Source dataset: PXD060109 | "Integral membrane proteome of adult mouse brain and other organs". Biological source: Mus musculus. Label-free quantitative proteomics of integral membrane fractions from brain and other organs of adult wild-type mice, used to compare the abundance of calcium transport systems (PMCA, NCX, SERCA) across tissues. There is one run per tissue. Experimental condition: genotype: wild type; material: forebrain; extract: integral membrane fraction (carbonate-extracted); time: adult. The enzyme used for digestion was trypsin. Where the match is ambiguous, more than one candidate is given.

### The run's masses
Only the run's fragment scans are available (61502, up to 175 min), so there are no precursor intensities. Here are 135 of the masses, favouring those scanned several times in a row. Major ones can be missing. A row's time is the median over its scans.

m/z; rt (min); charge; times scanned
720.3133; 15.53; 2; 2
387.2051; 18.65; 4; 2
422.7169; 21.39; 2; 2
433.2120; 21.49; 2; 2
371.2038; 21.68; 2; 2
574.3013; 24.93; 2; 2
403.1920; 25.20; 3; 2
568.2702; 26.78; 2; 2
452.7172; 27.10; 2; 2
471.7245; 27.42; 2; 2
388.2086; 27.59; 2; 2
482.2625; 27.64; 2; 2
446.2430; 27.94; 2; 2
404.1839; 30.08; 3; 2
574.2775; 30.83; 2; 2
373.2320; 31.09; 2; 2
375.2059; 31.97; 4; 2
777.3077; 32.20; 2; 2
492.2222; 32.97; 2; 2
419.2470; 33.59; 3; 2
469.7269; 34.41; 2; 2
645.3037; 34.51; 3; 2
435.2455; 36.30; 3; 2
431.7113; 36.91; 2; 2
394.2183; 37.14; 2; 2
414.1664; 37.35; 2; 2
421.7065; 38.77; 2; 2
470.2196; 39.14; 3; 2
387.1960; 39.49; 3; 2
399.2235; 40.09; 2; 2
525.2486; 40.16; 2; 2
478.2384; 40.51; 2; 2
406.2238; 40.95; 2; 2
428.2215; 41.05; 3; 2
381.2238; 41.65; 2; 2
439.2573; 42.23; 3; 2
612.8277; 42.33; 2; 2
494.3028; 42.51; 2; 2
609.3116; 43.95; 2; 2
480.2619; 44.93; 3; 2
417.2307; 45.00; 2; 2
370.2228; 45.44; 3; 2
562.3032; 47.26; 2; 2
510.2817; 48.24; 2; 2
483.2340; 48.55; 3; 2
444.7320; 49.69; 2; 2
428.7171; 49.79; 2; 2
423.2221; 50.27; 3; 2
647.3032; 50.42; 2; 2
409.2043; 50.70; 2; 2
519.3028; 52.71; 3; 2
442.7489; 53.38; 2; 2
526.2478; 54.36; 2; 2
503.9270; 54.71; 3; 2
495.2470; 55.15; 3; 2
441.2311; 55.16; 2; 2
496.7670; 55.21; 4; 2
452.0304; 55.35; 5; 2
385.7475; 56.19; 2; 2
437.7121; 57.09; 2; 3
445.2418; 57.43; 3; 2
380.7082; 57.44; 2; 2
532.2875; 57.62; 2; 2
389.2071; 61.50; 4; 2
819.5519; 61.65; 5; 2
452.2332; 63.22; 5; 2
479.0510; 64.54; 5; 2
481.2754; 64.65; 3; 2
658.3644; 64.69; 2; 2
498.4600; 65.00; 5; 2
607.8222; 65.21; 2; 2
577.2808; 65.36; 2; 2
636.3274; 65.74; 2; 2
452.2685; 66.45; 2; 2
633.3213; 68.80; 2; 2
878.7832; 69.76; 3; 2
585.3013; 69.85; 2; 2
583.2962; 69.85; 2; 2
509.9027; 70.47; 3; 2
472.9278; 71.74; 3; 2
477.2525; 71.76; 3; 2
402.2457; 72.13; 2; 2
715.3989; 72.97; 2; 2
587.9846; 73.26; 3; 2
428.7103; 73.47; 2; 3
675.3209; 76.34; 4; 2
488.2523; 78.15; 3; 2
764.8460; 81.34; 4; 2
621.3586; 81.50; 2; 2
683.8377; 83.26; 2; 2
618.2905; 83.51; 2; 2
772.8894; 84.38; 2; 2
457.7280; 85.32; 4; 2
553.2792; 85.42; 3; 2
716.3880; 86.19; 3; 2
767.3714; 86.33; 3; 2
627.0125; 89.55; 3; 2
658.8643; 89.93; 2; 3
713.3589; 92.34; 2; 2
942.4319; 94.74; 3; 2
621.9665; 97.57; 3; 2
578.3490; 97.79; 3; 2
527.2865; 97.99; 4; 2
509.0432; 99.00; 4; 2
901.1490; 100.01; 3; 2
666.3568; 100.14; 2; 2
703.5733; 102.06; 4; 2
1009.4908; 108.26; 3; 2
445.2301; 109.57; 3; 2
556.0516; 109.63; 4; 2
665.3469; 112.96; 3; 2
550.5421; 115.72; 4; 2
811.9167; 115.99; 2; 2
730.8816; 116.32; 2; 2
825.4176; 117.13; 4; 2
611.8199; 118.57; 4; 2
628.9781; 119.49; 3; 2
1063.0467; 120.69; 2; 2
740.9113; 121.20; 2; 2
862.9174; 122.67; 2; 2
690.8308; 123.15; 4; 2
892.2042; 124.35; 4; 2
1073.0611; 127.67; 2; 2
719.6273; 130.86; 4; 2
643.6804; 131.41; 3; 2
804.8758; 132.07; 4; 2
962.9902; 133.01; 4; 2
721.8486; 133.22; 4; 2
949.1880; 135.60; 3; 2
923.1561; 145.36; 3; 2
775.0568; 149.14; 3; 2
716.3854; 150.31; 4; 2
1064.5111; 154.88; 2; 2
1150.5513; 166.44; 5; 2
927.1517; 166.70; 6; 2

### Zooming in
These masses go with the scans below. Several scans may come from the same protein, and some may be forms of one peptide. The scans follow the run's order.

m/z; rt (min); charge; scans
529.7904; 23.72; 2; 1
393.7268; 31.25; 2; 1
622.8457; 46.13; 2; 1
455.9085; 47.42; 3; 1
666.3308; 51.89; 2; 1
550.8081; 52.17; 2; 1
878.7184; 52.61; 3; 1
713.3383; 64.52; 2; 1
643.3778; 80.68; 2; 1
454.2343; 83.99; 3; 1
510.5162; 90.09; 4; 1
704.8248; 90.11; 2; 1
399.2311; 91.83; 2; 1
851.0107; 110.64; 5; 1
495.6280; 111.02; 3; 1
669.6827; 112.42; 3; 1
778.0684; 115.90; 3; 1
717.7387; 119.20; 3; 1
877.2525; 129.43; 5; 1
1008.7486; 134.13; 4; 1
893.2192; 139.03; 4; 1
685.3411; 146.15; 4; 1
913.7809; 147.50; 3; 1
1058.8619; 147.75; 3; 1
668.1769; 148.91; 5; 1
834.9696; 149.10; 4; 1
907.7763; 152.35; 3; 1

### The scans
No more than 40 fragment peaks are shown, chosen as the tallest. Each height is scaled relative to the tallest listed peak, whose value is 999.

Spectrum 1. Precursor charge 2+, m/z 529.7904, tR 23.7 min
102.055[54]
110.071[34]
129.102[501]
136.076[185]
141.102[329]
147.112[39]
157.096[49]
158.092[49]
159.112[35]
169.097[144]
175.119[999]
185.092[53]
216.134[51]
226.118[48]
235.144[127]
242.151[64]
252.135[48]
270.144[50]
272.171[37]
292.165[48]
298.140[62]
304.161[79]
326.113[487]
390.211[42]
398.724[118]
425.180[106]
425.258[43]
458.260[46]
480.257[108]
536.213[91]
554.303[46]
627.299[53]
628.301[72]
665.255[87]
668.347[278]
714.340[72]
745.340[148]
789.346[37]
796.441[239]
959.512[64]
Fragment assignments:
  175.119 y1 +R
  425.258 y3 +LH
  554.303 y4 +E
  668.347 y5 +N
  796.441 y6 +K
  398.724 y6^2+
  959.512 y7 +Y
  480.257 y7^2+
  158.092 y1-NH3
  390.211 y6-NH3^2+
  235.144 a2
  292.165 internal YK
  102.055 imm. E
  110.071 imm. H
  136.076 imm. Y
Top candidate: VYKNELHR
How sure: almost certain
Source protein: Mitofusin-2 (Mfn2, Q80U63)

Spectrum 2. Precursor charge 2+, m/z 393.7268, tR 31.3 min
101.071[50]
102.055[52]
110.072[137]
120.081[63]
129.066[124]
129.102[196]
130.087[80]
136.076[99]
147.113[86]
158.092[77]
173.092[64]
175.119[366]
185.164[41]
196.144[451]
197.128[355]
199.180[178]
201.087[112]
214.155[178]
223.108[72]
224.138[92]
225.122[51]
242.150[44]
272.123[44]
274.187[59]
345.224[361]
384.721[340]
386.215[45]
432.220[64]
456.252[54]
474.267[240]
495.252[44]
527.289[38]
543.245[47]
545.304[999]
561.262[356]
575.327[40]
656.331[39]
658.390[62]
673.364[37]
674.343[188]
Fragment assignments:
  175.119 y1 +R
  274.187 y2 +V
  345.224 y3 +A
  474.267 y4 +E
  545.304 y5 +A
  658.390 y6 +I
  242.150 b2 +QI
  158.092 y1-NH3
  456.252 y4-H2O
  527.289 y5-H2O
  224.138 b2-H2O
  225.122 b2-NH3
  495.252 b5-H2O
  101.071 a1
  214.155 a2
  384.721 p-H2O^2+
  173.092 internal AE-CO
  201.087 internal AE
  272.123 internal AEA
  102.055 imm. E
Top candidate: QIAEAVR
How sure: almost certain
Source protein: Mitofusin-2 (Mfn2, Q80U63) (or a close relative)

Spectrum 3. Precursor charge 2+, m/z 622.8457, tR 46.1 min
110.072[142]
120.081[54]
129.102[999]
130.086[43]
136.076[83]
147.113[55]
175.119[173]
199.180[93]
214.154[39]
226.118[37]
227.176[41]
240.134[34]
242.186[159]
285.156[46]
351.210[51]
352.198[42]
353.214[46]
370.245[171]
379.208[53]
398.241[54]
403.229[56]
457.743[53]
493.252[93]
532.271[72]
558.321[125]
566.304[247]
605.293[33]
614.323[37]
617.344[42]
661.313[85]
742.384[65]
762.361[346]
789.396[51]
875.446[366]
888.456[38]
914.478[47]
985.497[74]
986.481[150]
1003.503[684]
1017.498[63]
Fragment assignments:
  175.119 y1 +R
  403.229 y3 +VE
  532.271 y4 +E
  661.313 y5 +E
  762.361 y6 +T
  875.446 y7 +I
  1003.503 y8 +Q
  566.304 y9^2+ +K
  242.186 b2 +IK
  370.245 b3 +Q
  985.497 y8-H2O
  986.481 y8-NH3
  493.252 y8-H2O^2+
  353.214 b3-NH3
Top candidate: IKQITEEVER
How sure: almost certain
Source protein: Mitofusin-2 (Mfn2, Q80U63)

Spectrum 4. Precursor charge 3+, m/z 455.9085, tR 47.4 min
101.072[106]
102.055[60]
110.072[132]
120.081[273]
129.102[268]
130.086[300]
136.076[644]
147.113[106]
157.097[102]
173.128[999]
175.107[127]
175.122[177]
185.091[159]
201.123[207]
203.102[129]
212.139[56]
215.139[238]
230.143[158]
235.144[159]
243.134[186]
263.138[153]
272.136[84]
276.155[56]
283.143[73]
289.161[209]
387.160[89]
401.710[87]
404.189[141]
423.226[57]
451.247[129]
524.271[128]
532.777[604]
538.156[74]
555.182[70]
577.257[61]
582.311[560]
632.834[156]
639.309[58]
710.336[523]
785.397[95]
Fragment assignments:
  230.143 y3^2+ +QRR
  401.710 y6^2+ +VED
  451.247 y7^2+ +V
  532.777 y8^2+ +Y
  582.311 y9^2+ +V
  632.834 y10^2+ +T
  203.102 b2 +TT
  785.397 y6-NH3
  185.091 b2-H2O
  175.107 a2
  101.072 imm. Q
  102.055 imm. E
  136.076 imm. Y
Top candidate: TTVYVVEDQRR
How sure: almost certain
Source protein: Cysteine-rich and transmembrane domain-containing protein 1 (Cystm1, Q8K353)

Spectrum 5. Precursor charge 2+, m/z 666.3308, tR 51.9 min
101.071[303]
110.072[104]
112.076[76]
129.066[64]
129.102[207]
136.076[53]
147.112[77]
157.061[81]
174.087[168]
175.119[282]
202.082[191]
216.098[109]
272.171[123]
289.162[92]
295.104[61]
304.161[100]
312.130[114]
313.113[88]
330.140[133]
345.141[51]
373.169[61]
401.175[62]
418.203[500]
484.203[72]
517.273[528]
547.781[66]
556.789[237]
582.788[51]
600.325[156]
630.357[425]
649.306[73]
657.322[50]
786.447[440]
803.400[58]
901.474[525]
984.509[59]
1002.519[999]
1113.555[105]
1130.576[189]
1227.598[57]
Fragment assignments: none made
Top candidate: not identified

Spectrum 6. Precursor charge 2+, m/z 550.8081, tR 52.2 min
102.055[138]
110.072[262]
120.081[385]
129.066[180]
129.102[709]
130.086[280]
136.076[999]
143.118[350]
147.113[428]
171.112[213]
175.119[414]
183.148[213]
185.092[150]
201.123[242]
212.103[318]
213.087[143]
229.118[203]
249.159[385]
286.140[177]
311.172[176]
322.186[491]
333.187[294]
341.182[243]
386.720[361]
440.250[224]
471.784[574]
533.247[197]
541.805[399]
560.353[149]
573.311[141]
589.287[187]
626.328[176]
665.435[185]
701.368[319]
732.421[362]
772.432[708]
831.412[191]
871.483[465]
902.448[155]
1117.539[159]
Fragment assignments:
  147.113 y1 +K
  333.187 y2 +W
  560.353 y4 +KV
  772.432 y6 +PD
  386.720 y6^2+
  129.102 y1-H2O
  130.086 y1-NH3
  212.103 b2-H2O
  213.087 b2-NH3
  311.172 b3-H2O
  541.805 p-H2O^2+
  341.182 internal PDK
  440.250 internal VPDK
  626.328 internal PDKVW
Top candidate: QTVPDKVWK
How sure: almost certain
Source protein: Cadherin-13 (Cdh13, Q9WTR5)

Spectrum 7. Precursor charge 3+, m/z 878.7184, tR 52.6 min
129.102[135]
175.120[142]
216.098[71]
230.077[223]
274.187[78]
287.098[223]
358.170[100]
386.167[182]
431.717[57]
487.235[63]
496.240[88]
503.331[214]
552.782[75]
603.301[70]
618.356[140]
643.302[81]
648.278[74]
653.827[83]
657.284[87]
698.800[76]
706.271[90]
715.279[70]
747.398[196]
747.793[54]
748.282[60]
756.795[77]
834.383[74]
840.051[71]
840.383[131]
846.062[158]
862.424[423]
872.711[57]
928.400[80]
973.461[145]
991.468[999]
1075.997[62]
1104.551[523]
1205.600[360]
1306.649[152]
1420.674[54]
Fragment assignments: none made
Top candidate: unknown

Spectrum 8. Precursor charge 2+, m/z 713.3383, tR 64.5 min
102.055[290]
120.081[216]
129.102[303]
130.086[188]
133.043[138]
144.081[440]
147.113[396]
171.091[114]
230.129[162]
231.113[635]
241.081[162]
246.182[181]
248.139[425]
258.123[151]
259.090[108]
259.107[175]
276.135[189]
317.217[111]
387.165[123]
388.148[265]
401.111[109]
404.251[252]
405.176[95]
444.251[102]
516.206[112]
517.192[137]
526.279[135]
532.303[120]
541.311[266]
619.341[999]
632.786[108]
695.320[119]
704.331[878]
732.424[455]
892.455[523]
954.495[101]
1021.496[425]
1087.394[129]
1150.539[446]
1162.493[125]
Fragment assignments:
  147.113 y1 +K
  246.182 y2 +V
  317.217 y3 +A
  404.251 y4 +S
  532.303 y5 +Q
  619.341 y6 +S
  732.424 y7 +I
  892.455 y8 +C(cam)
  1021.496 y9 +E
  1150.539 y10 +E
  276.135 b2 +QF
  405.176 b3 +E
  129.102 y1-H2O
  130.086 y1-NH3
  258.123 b2-H2O
  259.107 b2-NH3
  387.165 b3-H2O
  388.148 b3-NH3
  516.206 b4-H2O
  517.192 b4-NH3
  1162.493 b10-H2O
  248.139 a2
  704.331 p-H2O^2+
  241.081 internal EE-H2O
  259.090 internal EE
  102.055 imm. E
  120.081 imm. F
  133.043 imm. C(cam)
Top candidate: QFEEC(cam)ISQSAVK
How sure: almost certain
Source protein: Mitofusin-2 (Mfn2, Q80U63)

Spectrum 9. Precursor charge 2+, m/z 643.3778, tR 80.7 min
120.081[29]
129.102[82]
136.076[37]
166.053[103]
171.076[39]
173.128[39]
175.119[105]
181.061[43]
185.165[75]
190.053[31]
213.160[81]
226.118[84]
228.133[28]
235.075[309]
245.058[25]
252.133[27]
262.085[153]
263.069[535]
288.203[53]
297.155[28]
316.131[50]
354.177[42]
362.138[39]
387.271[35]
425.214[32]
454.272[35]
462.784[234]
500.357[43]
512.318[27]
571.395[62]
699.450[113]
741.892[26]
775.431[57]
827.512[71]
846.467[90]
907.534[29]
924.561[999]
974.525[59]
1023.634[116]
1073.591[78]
Fragment assignments:
  175.119 y1 +R
  288.203 y2 +L
  775.431 y7
  846.467 y8 +A
  974.525 y9 +Q
  1073.591 y10 +V
  213.160 b2 +VI
  512.318 y4-H2O
  185.165 a2
Top candidate: VIVQASTGELLR
How sure: almost certain
Source protein: Cyclin-dependent kinase 5 activator 2 (Cdk5r2, O35926)
Apparently also in the isolation window: NM(ox)VPQQALVIR [z=2] - b2 262.085, y3 387.271, y4 500.357, y5 571.395, y6 699.450, y7 827.512, y8 924.561, y9 1023.634

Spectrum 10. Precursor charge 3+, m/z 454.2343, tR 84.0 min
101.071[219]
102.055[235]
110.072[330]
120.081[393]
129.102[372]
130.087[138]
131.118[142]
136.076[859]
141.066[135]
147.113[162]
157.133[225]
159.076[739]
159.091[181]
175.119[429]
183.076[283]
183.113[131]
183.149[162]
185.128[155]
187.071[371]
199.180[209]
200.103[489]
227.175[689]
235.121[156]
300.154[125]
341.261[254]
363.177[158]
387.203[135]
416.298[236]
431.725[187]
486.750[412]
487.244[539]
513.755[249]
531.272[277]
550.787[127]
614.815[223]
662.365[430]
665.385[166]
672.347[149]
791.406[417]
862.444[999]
Fragment assignments:
  175.119 y1 +R
  416.298 y3 +LK
  662.365 y5 +MD
  791.406 y6 +E
  862.444 y7 +A
  431.725 y7^2+
  531.272 y9^2+ +AQ
  187.071 b2 +DA
  300.154 b3 +I
  387.203 y6-H2O^2+
  486.750 y8-H2O^2+
  487.244 y8-NH3^2+
  614.815 y11-NH3^2+
  159.076 a2
  157.133 internal AI-CO
  185.128 internal AI
  200.103 internal AQ
  101.071 imm. Q
  102.055 imm. E
Top candidate: DAIAQAEMDLKR
How sure: almost certain
Source protein: Calcium uniporter protein, mitochondrial (Mcu, Q3UMR5)

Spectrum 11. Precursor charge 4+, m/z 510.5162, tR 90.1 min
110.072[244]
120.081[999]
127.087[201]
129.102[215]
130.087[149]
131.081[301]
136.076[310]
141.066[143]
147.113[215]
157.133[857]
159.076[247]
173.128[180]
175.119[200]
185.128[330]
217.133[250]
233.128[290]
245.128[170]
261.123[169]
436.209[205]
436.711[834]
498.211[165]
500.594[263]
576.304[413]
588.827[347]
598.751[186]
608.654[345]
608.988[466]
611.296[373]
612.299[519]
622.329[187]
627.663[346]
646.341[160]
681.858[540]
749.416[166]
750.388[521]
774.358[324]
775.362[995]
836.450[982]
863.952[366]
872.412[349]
Fragment assignments: none made
Top candidate: no confident match

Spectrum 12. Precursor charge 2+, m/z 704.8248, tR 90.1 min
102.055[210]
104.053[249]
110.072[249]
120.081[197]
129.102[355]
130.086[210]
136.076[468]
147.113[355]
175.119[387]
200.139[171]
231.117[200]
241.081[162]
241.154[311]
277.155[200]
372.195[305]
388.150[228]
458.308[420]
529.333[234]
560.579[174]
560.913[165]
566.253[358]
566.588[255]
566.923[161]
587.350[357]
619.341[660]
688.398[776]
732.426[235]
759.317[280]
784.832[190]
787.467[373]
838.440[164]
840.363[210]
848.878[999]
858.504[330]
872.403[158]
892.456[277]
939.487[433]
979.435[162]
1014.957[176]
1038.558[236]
Relative to scan 8, the neutral mass is about 17.03 Da lighter. The peaks in common include scan 8's y1, y6, y7 and y8. Shifted by that mass: scan 8's b3 to 388.150.
Fragment assignments:
  147.113 y1 +K
  619.341 y6
  732.426 y7 +I
  892.456 y8 +C(cam)
  388.150 b3 +(pyro)-QFE
  129.102 y1-H2O
  130.086 y1-NH3
  102.055 imm. E
  120.081 imm. F
Top candidate: (pyro)-QFEEC(cam)ISQSAVK
How sure: highly likely
Source protein: Mitofusin-2 (Mfn2, Q80U63)
Apparently also in the isolation window: KGYFEDRRPSANC(cam)DPYAVTEAIVR [z=4] - y1 175.119, y4 458.308, y5 587.350, y6 688.398, y7 787.467, y8 858.504

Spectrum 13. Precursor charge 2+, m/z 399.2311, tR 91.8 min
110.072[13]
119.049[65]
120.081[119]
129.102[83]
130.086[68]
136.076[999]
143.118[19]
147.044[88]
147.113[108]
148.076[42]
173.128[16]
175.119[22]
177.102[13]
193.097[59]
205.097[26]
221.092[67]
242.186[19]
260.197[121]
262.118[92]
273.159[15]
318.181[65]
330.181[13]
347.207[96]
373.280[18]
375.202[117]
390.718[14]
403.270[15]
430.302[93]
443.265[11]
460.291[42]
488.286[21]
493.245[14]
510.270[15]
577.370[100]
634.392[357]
Fragment assignments:
  147.113 y1 +K
  260.197 y2 +L
  430.302 y4 +LG
  634.392 y6 +FG
  129.102 y1-H2O
  130.086 y1-NH3
  242.186 y2-H2O
  390.718 p-NH3^2+
  177.102 internal FG-CO
  205.097 internal FG
  318.181 internal FGL
  375.202 internal FGLG
  120.081 imm. F
  136.076 imm. Y
Top candidate: YFGLGLK
How sure: about even
Next best: YGFLGLK [about even]
These differ by one swap of neighbours.
Source protein: Guanylate-binding protein 7 (Gbp7, Q91Z40), if the peptide is right

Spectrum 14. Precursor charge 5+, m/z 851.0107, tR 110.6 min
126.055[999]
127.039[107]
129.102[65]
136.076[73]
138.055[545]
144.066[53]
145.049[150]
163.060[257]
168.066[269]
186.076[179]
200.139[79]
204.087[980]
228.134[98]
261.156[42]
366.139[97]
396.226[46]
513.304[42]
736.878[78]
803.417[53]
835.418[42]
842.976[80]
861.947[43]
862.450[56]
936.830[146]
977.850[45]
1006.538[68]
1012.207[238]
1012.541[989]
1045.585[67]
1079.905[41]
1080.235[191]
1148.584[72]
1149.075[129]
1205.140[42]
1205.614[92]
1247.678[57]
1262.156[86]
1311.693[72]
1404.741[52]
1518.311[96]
Fragment assignments:
  1045.585 y8
  736.878 y12^2+
  861.947 y14^2+ +LH
  1148.584 y20^2+
  228.134 b2 +NL
  513.304 b5 +SVV
  129.102 y1-H2O
  396.226 b4-H2O
  200.139 a2
  138.055 HexNAc fragment oxonium
  144.066 HexNAc fragment oxonium
  168.066 HexNAc-2H2O oxonium
  186.076 HexNAc-H2O oxonium
  204.087 HexNAc oxonium
  366.139 HexHexNAc oxonium
  1012.207 Y0^3+
  1079.905 Y1^3+
  862.450 y14^2+ isotope
Top candidate: N(HexNAc2Hex5)LSVVILGASDKDLHPNTDPFKFEIHK
How sure: highly likely
Source protein: Cadherin-13 (Cdh13, Q9WTR5)

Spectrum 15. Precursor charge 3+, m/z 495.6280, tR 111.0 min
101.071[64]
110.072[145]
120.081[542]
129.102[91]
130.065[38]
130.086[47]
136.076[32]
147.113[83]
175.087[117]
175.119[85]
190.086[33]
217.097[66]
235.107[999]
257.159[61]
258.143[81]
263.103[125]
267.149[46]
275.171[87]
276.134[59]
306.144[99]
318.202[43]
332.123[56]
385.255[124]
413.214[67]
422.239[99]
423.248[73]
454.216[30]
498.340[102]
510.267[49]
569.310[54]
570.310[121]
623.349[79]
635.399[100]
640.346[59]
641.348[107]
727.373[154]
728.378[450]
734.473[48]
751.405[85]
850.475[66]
Fragment assignments:
  175.119 y1 +R
  385.255 y3 +PL
  498.340 y4 +L
  635.399 y5 +H
  318.202 y5^2+
  734.473 y6 +V
  413.214 b3 +(fo)-LRD
  510.267 b4 +P
  623.349 b5 +L
  751.405 b6 +Q
  850.475 b7 +V
  101.071 imm. Q
  110.072 imm. H
Top candidate: (fo)-LRDPLQVHLPLR
How sure: about even
Source protein: Calcium uniporter protein, mitochondrial (Mcu, Q3UMR5), if the peptide is right

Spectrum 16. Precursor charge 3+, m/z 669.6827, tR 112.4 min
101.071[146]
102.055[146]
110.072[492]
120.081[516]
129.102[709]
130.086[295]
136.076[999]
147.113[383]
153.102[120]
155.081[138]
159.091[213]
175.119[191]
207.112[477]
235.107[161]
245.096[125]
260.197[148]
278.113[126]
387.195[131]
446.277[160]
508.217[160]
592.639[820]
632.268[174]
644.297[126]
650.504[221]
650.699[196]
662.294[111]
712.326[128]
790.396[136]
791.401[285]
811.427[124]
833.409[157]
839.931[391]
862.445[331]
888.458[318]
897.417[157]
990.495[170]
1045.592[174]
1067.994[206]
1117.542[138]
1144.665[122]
Against scan 10, the neutral mass is about 646.35 Da heavier. The peaks in common include that scan's y1, y6 and y7. Moved by the same mass: scan 10's b2 to 833.409 (b7 here).
Fragment assignments:
  175.119 y1 +R
  791.401 y6
  862.445 y7 +A
  990.495 y8 +Q
  278.113 b2 +YN
  833.409 b7
  387.195 y6-H2O^2+
  101.071 imm. Q
  102.055 imm. E
  136.076 imm. Y
Top candidate: YNQLKDAIAQAEMDLKR
How sure: highly likely
Source protein: Calcium uniporter protein, mitochondrial (Mcu, Q3UMR5)

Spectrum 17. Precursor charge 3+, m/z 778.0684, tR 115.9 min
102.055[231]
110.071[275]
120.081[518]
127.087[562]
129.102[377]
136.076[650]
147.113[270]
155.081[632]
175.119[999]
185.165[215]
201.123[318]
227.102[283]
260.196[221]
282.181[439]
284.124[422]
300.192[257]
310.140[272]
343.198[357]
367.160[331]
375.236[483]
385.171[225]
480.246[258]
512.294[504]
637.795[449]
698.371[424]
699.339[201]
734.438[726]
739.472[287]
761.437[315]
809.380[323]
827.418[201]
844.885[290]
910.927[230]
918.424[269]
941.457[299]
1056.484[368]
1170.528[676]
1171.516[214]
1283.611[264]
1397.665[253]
Fragment assignments:
  147.113 y1 +K
  260.196 y2 +L
  739.472 y7
  910.927 y15^2+
  201.123 b2 +LS
  300.192 b3 +V
  129.102 y1-H2O
  282.181 b3-H2O
  102.055 imm. E
  110.071 imm. H
  120.081 imm. F
  136.076 imm. Y
Top candidate: LSVLVDEYQM(ox)DFHPSPVVLK
How sure: highly likely
Source protein: Mitofusin-2 (Mfn2, Q80U63)
Apparently also in the isolation window: GPETLFAGYNLNDNEWHTVR [z=3] - b2 155.081, y1 175.119, b3 284.124, y3 375.236, b4 385.171, y4 512.294, y5 698.371, y6 827.418, y7 941.457, y8 1056.484, y9 1170.528, y10 1283.611

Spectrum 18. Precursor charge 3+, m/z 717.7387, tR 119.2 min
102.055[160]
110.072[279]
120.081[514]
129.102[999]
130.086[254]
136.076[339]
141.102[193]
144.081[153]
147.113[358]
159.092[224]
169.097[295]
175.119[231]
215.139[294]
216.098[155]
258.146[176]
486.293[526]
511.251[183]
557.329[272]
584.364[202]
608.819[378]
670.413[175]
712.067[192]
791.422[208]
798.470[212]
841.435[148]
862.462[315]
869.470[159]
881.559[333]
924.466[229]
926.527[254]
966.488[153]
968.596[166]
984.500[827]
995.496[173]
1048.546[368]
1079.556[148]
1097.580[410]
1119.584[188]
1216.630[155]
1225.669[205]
Fragment assignments:
  147.113 y1 +K
  486.293 y4 +PLE
  557.329 y5 +A
  670.413 y6 +L
  798.470 y7 +Q
  926.527 y8 +Q
  584.364 y10^2+ +LK
  869.470 b7
  984.500 b8 +D
  1097.580 b9 +L
  1225.669 b10 +K
  129.102 y1-H2O
  130.086 y1-NH3
  258.146 y2-H2O
  966.488 b8-H2O
  102.055 a1
  215.139 a2
  712.067 p-NH3^3+
  141.102 internal AP-CO
  169.097 internal AP
Top candidate: ELVERLEDLKQQLAPLEK
How sure: almost certain
Source protein: Calcium uniporter protein, mitochondrial (Mcu, Q3UMR5)
Apparently also in the isolation window: AFPAWADTSILSR [z=2] - y1 175.119, y7 791.422, y8 862.462, y9 1048.546, y10 1119.584, y11 1216.630

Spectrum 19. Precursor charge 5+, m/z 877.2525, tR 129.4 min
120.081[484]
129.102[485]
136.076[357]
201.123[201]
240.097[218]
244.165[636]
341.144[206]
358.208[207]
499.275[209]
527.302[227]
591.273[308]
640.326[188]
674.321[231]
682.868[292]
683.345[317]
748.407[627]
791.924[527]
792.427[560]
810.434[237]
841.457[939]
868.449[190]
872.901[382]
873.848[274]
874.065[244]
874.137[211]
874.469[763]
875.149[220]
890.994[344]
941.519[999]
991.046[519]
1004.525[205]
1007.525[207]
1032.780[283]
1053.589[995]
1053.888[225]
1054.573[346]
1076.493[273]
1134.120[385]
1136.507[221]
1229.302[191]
Fragment assignments:
  244.165 y2 +PK
  358.208 y3 +N
  748.407 y13^2+
  499.275 y13^3+
  791.924 y14^2+ +S
  841.457 y15^2+ +V
  890.994 y16^2+ +V
  941.519 y17^2+ +T
  991.046 y18^2+ +V
  874.137 y24^3+
  1004.525 y27^3+ +YID
  129.102 y1-H2O
  240.097 b2-NH3
  341.144 b3-NH3
  1076.493 b10-NH3
  872.901 b15-H2O^2+
  1136.507 b20-NH3^2+
  873.848 p-NH3^5+
  201.123 internal VT
  640.326 internal PEKGDI
  120.081 imm. F
  136.076 imm. Y
  792.427 y14^2+ isotope
Top candidate: QQTPDKPSPNMFYIDPEKGDIVTVVSPALLDRETLENPK
How sure: highly likely
Source protein: Cadherin-13 (Cdh13, Q9WTR5)

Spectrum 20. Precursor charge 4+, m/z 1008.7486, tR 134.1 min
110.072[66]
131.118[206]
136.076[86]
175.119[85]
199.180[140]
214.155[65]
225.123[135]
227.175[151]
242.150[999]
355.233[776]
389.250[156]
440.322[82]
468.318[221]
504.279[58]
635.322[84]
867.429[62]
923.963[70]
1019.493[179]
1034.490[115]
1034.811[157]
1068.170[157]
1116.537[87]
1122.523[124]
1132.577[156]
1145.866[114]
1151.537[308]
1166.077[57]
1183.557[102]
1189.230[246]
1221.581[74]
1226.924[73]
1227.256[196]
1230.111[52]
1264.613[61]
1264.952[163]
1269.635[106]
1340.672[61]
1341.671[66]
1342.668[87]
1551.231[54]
Fragment assignments:
  175.119 y1 +R
  389.250 y3 +IT
  504.279 y4 +D
  1019.493 y8
  1132.577 y9 +L
  1269.635 y10 +H
  635.322 y10^2+
  1340.672 y11 +A
  242.150 b2 +LQ
  355.233 b3 +L
  468.318 b4 +I
  225.123 b2-NH3
  1264.613 b23-NH3^2+
  214.155 a2
  440.322 a4
  199.180 internal LI-CO
  227.175 internal LI
  110.072 imm. H
  136.076 imm. Y
  1341.671 y11 isotope
  1342.668 y11 2nd isotope
Top candidate: LQLIISYTGSNC(cam)SHQVQQELSGTFAHLC(cam)QQVDITR
How sure: highly likely
Source protein: Mitofusin-2 (Mfn2, Q80U63)

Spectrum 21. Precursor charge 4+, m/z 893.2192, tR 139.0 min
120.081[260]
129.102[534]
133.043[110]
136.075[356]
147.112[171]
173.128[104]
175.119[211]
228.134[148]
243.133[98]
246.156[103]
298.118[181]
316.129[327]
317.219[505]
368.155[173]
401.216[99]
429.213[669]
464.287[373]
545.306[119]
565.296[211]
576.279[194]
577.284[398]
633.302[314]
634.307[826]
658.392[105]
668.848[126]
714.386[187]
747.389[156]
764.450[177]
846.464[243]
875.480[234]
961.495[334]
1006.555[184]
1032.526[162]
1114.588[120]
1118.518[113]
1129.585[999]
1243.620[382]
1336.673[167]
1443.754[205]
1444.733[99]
Fragment assignments:
  175.119 y1 +R
  246.156 y2 +A
  545.306 y5 +EAV
  658.392 y6 +L
  846.464 y8 +ST
  961.495 y9 +D
  1032.526 y10 +A
  1129.585 y11 +P
  565.296 y11^2+
  1243.620 y12 +N
  1443.754 y14 +SL
  1006.555 b10
  1336.673 b13 +IC(cam)G
  668.848 b13^2+
  875.480 b8-NH3
  228.134 internal LGG
  133.043 imm. C(cam)
  136.075 imm. Y
Top candidate: KTYITTALGGIC(cam)GIIGSAYSVSLNPADSTLEAVAR
How sure: highly likely
Source protein: NADH dehydrogenase [ubiquinone] 1 alpha subcomplex subunit 11 (Ndufa11, G5E814)

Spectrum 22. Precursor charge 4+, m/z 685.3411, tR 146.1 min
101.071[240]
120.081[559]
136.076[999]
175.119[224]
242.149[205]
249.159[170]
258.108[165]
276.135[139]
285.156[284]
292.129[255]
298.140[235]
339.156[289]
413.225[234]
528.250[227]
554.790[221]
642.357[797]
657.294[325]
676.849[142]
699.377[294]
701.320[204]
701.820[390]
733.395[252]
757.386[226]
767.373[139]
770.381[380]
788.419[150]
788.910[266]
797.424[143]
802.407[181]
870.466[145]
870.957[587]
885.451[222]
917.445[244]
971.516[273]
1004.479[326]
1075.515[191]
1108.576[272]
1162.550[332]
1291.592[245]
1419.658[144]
Fragment assignments:
  175.119 y1 +R
  413.225 y3 +TH
  528.250 y4 +D
  657.294 y5 +E
  770.381 y6 +L
  917.445 y7 +F
  1004.479 y8 +S
  1075.515 y9 +A
  1162.550 y10 +S
  1291.592 y11 +E
  1419.658 y12 +Q
  285.156 b3 +ING
  802.407 b7
  701.320 y12-H2O^2+
  701.820 y12-NH3^2+
  242.149 internal QL
  258.108 internal EQ
  292.129 internal GAY
  101.071 imm. Q
  120.081 imm. F
  136.076 imm. Y
Top candidate: INGIFEQLGAYIQESASFLEDTHR
How sure: almost certain
Source protein: Mitofusin-2 (Mfn2, Q80U63)

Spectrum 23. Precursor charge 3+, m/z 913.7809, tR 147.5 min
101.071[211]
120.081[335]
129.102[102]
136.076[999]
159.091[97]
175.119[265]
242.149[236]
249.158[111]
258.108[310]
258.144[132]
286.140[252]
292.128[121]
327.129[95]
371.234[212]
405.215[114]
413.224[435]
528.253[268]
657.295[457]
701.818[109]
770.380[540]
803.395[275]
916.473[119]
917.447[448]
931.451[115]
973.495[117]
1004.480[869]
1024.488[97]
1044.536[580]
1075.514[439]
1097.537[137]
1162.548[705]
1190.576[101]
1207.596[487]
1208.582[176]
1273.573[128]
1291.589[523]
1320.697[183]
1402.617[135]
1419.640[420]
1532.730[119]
Against scan 22, the neutral mass is about 0.99 Da heavier. Shared peaks include scan 22's y5, y6, y7, y8, y9, y10, y11 and y12. Moved by the same mass: scan 22's b3 to 286.140, b7 to 803.395.
Fragment assignments:
  175.119 y1 +R
  413.224 y3 +TH
  528.253 y4 +D
  657.295 y5 +E
  770.380 y6 +L
  917.447 y7 +F
  1004.480 y8 +S
  1075.514 y9 +A
  1162.548 y10 +S
  1291.589 y11 +E
  1419.640 y12 +Q
  1532.730 y13 +I
  286.140 b3 +IN(deam)G
  803.395 b7
  916.473 b8 +L
  973.495 b9 +G
  1044.536 b10 +A
  1207.596 b11 +Y
  1320.697 b12 +I
  1273.573 y11-H2O
  1402.617 y12-NH3
  701.818 y12-NH3^2+
  1024.488 y18-NH3^2+
  1190.576 b11-NH3
  258.144 a3
  242.149 internal QL
  258.108 internal EQ
  292.128 internal GAY
  405.215 internal YIQ
  101.071 imm. Q
  120.081 imm. F
  136.076 imm. Y
Top candidate: IN(deam)GIFEQLGAYIQESASFLEDTHR
How sure: almost certain
Source protein: Mitofusin-2 (Mfn2, Q80U63)

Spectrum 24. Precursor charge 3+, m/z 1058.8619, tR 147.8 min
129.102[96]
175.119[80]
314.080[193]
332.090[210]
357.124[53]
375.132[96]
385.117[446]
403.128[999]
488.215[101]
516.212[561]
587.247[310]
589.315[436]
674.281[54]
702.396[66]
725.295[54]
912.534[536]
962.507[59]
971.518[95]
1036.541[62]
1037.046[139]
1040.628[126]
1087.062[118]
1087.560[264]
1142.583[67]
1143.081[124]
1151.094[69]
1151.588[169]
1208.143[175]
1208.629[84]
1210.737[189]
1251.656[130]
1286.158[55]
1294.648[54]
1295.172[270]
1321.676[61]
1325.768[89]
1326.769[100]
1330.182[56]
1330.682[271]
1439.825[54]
Fragment assignments:
  175.119 y1 +R
  589.315 y5
  702.396 y6 +L
  912.534 y8 +PL
  1040.628 y9 +K
  1210.737 y11 +GL
  1325.768 y12 +D
  1036.541 y18^2+
  1087.062 y19^2+ +T
  1151.094 y20^2+ +Q
  1330.182 y24^2+
  332.090 b3 +C(pyrocam)ST
  403.128 b4 +A
  516.212 b5 +I
  587.247 b6 +A
  674.281 b7 +S
  962.507 y17-NH3^2+
  1142.583 y20-NH3^2+
  1286.158 y23-NH3^2+
  1321.676 y24-NH3^2+
  314.080 b3-H2O
  385.117 b4-H2O
  375.132 a4
  488.215 a5
  1037.046 y18^2+ isotope
  1087.560 y19^2+ isotope
  1143.081 y20-NH3^2+ isotope
  1151.588 y20^2+ isotope
  1326.769 y12 isotope
Top candidate: C(pyrocam)STAIASSLQTMQQDMIDGLKPLLPVSMR
How sure: more likely than not
Source protein: Mitofusin-2 (Mfn2, Q80U63), if the peptide is right

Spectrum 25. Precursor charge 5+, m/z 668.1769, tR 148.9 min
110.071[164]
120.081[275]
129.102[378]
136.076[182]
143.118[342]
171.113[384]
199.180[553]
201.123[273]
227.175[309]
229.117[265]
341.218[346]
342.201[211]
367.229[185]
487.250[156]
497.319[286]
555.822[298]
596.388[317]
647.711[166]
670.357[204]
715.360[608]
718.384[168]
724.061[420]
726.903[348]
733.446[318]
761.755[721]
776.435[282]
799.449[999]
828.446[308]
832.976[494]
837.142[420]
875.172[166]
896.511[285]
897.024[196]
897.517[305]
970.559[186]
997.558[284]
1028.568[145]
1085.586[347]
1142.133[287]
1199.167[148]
Fragment assignments:
  341.218 y3 +PPK
  497.319 y4 +R
  596.388 y5 +V
  733.446 y6 +H
  367.229 y6^2+
  896.511 y7 +Y
  997.558 y8 +T
  555.822 y9^2+ +L
  670.357 y11^2+ +ND
  726.903 y12^2+ +I
  776.435 y13^2+ +V
  832.976 y14^2+ +L
  897.024 y15^2+ +K
  970.559 y16^2+ +F
  1085.586 y18^2+ +DD
  724.061 y18^3+
  1142.133 y19^2+ +L
  761.755 y19^3+
  799.449 y20^3+ +L
  837.142 y21^3+ +L
  171.113 b2 +VA
  487.250 b6
  715.360 b8 +ID
  828.446 b9 +L
  129.102 y1-H2O
  718.384 y12-NH3^2+
  143.118 a2
  199.180 internal LL-CO
  201.123 internal ID-CO
  227.175 internal LL
  229.117 internal ID
  342.201 internal IDL
  110.071 imm. H
  120.081 imm. F
  136.076 imm. Y
  897.517 y15^2+ isotope
Top candidate: VAASTGIDLLLLDDFKLVINDLTYHVRPPK
How sure: almost certain
Source protein: Calcium uniporter protein, mitochondrial (Mcu, Q3UMR5)

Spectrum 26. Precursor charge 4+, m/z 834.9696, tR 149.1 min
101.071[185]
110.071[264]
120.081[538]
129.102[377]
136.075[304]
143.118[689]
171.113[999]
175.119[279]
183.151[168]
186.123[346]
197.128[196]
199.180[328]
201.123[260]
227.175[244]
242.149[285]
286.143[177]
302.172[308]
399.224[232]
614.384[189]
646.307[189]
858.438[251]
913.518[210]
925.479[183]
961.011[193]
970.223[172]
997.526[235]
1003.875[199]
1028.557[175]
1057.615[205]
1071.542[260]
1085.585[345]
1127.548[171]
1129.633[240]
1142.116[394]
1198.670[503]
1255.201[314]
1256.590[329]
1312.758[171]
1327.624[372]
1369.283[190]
Same neutral mass as scan 25, at another charge and at about the same time. Shared peaks include scan 25's b2, y18^2+ and y19^2+.
Fragment assignments:
  1085.585 y18^2+
  1142.116 y19^2+ +L
  1198.670 y20^2+ +L
  1255.201 y21^2+ +L
  1369.283 y23^2+ +DL
  171.113 b2 +VA
  242.149 b3 +A
  129.102 y1-H2O
  143.118 a2
  199.180 internal LL-CO
  227.175 internal LL
  399.224 internal GIDL
  110.071 imm. H
  120.081 imm. F
  136.075 imm. Y
Top candidate: VAASTGIDLLLLDDFKLVINDLTYHVRPPK
How sure: about even
Source protein: Calcium uniporter protein, mitochondrial (Mcu, Q3UMR5), if the peptide is right

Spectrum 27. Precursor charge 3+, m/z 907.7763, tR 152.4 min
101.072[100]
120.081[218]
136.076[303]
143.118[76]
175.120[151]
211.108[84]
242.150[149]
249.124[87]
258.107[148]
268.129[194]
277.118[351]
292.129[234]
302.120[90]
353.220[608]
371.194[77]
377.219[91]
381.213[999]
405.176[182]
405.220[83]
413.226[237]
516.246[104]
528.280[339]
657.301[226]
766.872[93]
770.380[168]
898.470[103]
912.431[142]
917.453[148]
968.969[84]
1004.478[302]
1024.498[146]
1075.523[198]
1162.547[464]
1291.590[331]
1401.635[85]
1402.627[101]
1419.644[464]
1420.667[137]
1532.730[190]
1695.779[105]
Compared with scan 22, this peptide measures about 17.03 Da lighter. The peaks in common include that scan's y5, y6, y7, y8, y9, y10, y11 and y12. Shifted by that mass: that scan's b3 to 268.129.
Fragment assignments:
  175.120 y1 +R
  413.226 y3 +TH
  657.301 y5 +ED
  770.380 y6 +L
  917.453 y7 +F
  1004.478 y8 +S
  1075.523 y9 +A
  1162.547 y10 +S
  1291.590 y11 +E
  1419.644 y12 +Q
  1532.730 y13 +I
  766.872 y13^2+
  1695.779 y14 +Y
  912.431 y16^2+ +GA
  968.969 y17^2+ +L
  211.108 b2 +IN(-nh3)
  268.129 b3 +G
  381.213 b4 +I
  528.280 b5 +F
  898.470 b8 +EQL
  1401.635 y12-H2O
  1402.627 y12-NH3
  1024.498 y18-NH3^2+
  353.220 a4
  242.150 internal QL
  249.124 internal FE-CO
  258.107 internal EQ
  277.118 internal FE
  292.129 internal GAY
  371.194 internal EQL
  405.176 internal FEQ
  101.072 imm. Q
  120.081 imm. F
  136.076 imm. Y
Top candidate: IN(-nh3)GIFEQLGAYIQESASFLEDTHR
How sure: more likely than not
Source protein: Mitofusin-2 (Mfn2, Q80U63), if the peptide is right

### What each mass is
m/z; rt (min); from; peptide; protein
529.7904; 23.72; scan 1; VYKNELHR; Mfn2
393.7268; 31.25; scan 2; QIAEAVR; Mfn2 (or a close relative)
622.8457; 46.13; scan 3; IKQITEEVER; Mfn2
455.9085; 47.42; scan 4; TTVYVVEDQRR; Cystm1
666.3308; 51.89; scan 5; unknown; -
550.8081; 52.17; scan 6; QTVPDKVWK; Cdh13
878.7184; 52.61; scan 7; unknown; -
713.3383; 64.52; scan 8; QFEEC(cam)ISQSAVK; Mfn2
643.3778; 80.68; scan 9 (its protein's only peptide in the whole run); VIVQASTGELLR; Cdk5r2 (rests on one peptide)
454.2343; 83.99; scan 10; DAIAQAEMDLKR; Mcu
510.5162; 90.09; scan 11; unknown; -
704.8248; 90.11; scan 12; (pyro)-QFEEC(cam)ISQSAVK; Mfn2
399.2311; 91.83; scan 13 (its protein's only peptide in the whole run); YFGLGLK (uncertain); Gbp7, if the peptide is right (rests on one peptide)
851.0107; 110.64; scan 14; N(HexNAc2Hex5)LSVVILGASDKDLHPNTDPFKFEIHK; Cdh13
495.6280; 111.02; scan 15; (fo)-LRDPLQVHLPLR (uncertain); Mcu, if the peptide is right
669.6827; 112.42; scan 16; YNQLKDAIAQAEMDLKR; Mcu
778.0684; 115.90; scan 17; LSVLVDEYQM(ox)DFHPSPVVLK; Mfn2
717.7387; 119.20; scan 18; ELVERLEDLKQQLAPLEK; Mcu
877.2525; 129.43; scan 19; QQTPDKPSPNMFYIDPEKGDIVTVVSPALLDRETLENPK; Cdh13
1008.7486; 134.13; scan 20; LQLIISYTGSNC(cam)SHQVQQELSGTFAHLC(cam)QQVDITR; Mfn2
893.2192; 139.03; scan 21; KTYITTALGGIC(cam)GIIGSAYSVSLNPADSTLEAVAR; Ndufa11
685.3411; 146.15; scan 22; INGIFEQLGAYIQESASFLEDTHR; Mfn2
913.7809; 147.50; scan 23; IN(deam)GIFEQLGAYIQESASFLEDTHR; Mfn2
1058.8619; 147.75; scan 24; C(pyrocam)STAIASSLQTMQQDMIDGLKPLLPVSMR (uncertain); Mfn2, if the peptide is right
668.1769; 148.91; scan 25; VAASTGIDLLLLDDFKLVINDLTYHVRPPK; Mcu
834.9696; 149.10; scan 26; VAASTGIDLLLLDDFKLVINDLTYHVRPPK (uncertain); Mcu, if the peptide is right
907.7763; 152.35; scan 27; IN(-nh3)GIFEQLGAYIQESASFLEDTHR (uncertain); Mfn2, if the peptide is right

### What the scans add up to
- Scans 1, 2, 3, 8, 12, 17, 20, 22 and 23: 7 peptides of Mitofusin-2 (Mfn2, Q80U63). These scans cover residues 39-62, 344-355, 367-373, 419-428, 441-468 and 673-707 of its 757 residues. 1 of the peptides could also come from a close relative. Scans 24 and 27 may belong here too.
- Scans 6, 14 and 19: 3 peptides of Cadherin-13 (Cdh13, Q9WTR5). These scans cover residues 288-326 and 598-633 of its 714 residues.
- Scans 10, 16, 18 and 25: 4 peptides of Calcium uniporter protein, mitochondrial (Mcu, Q3UMR5). These scans cover residues 134-163, 201-218 and 316-332 of its 350 residues. Scans 15 and 26 may belong here too.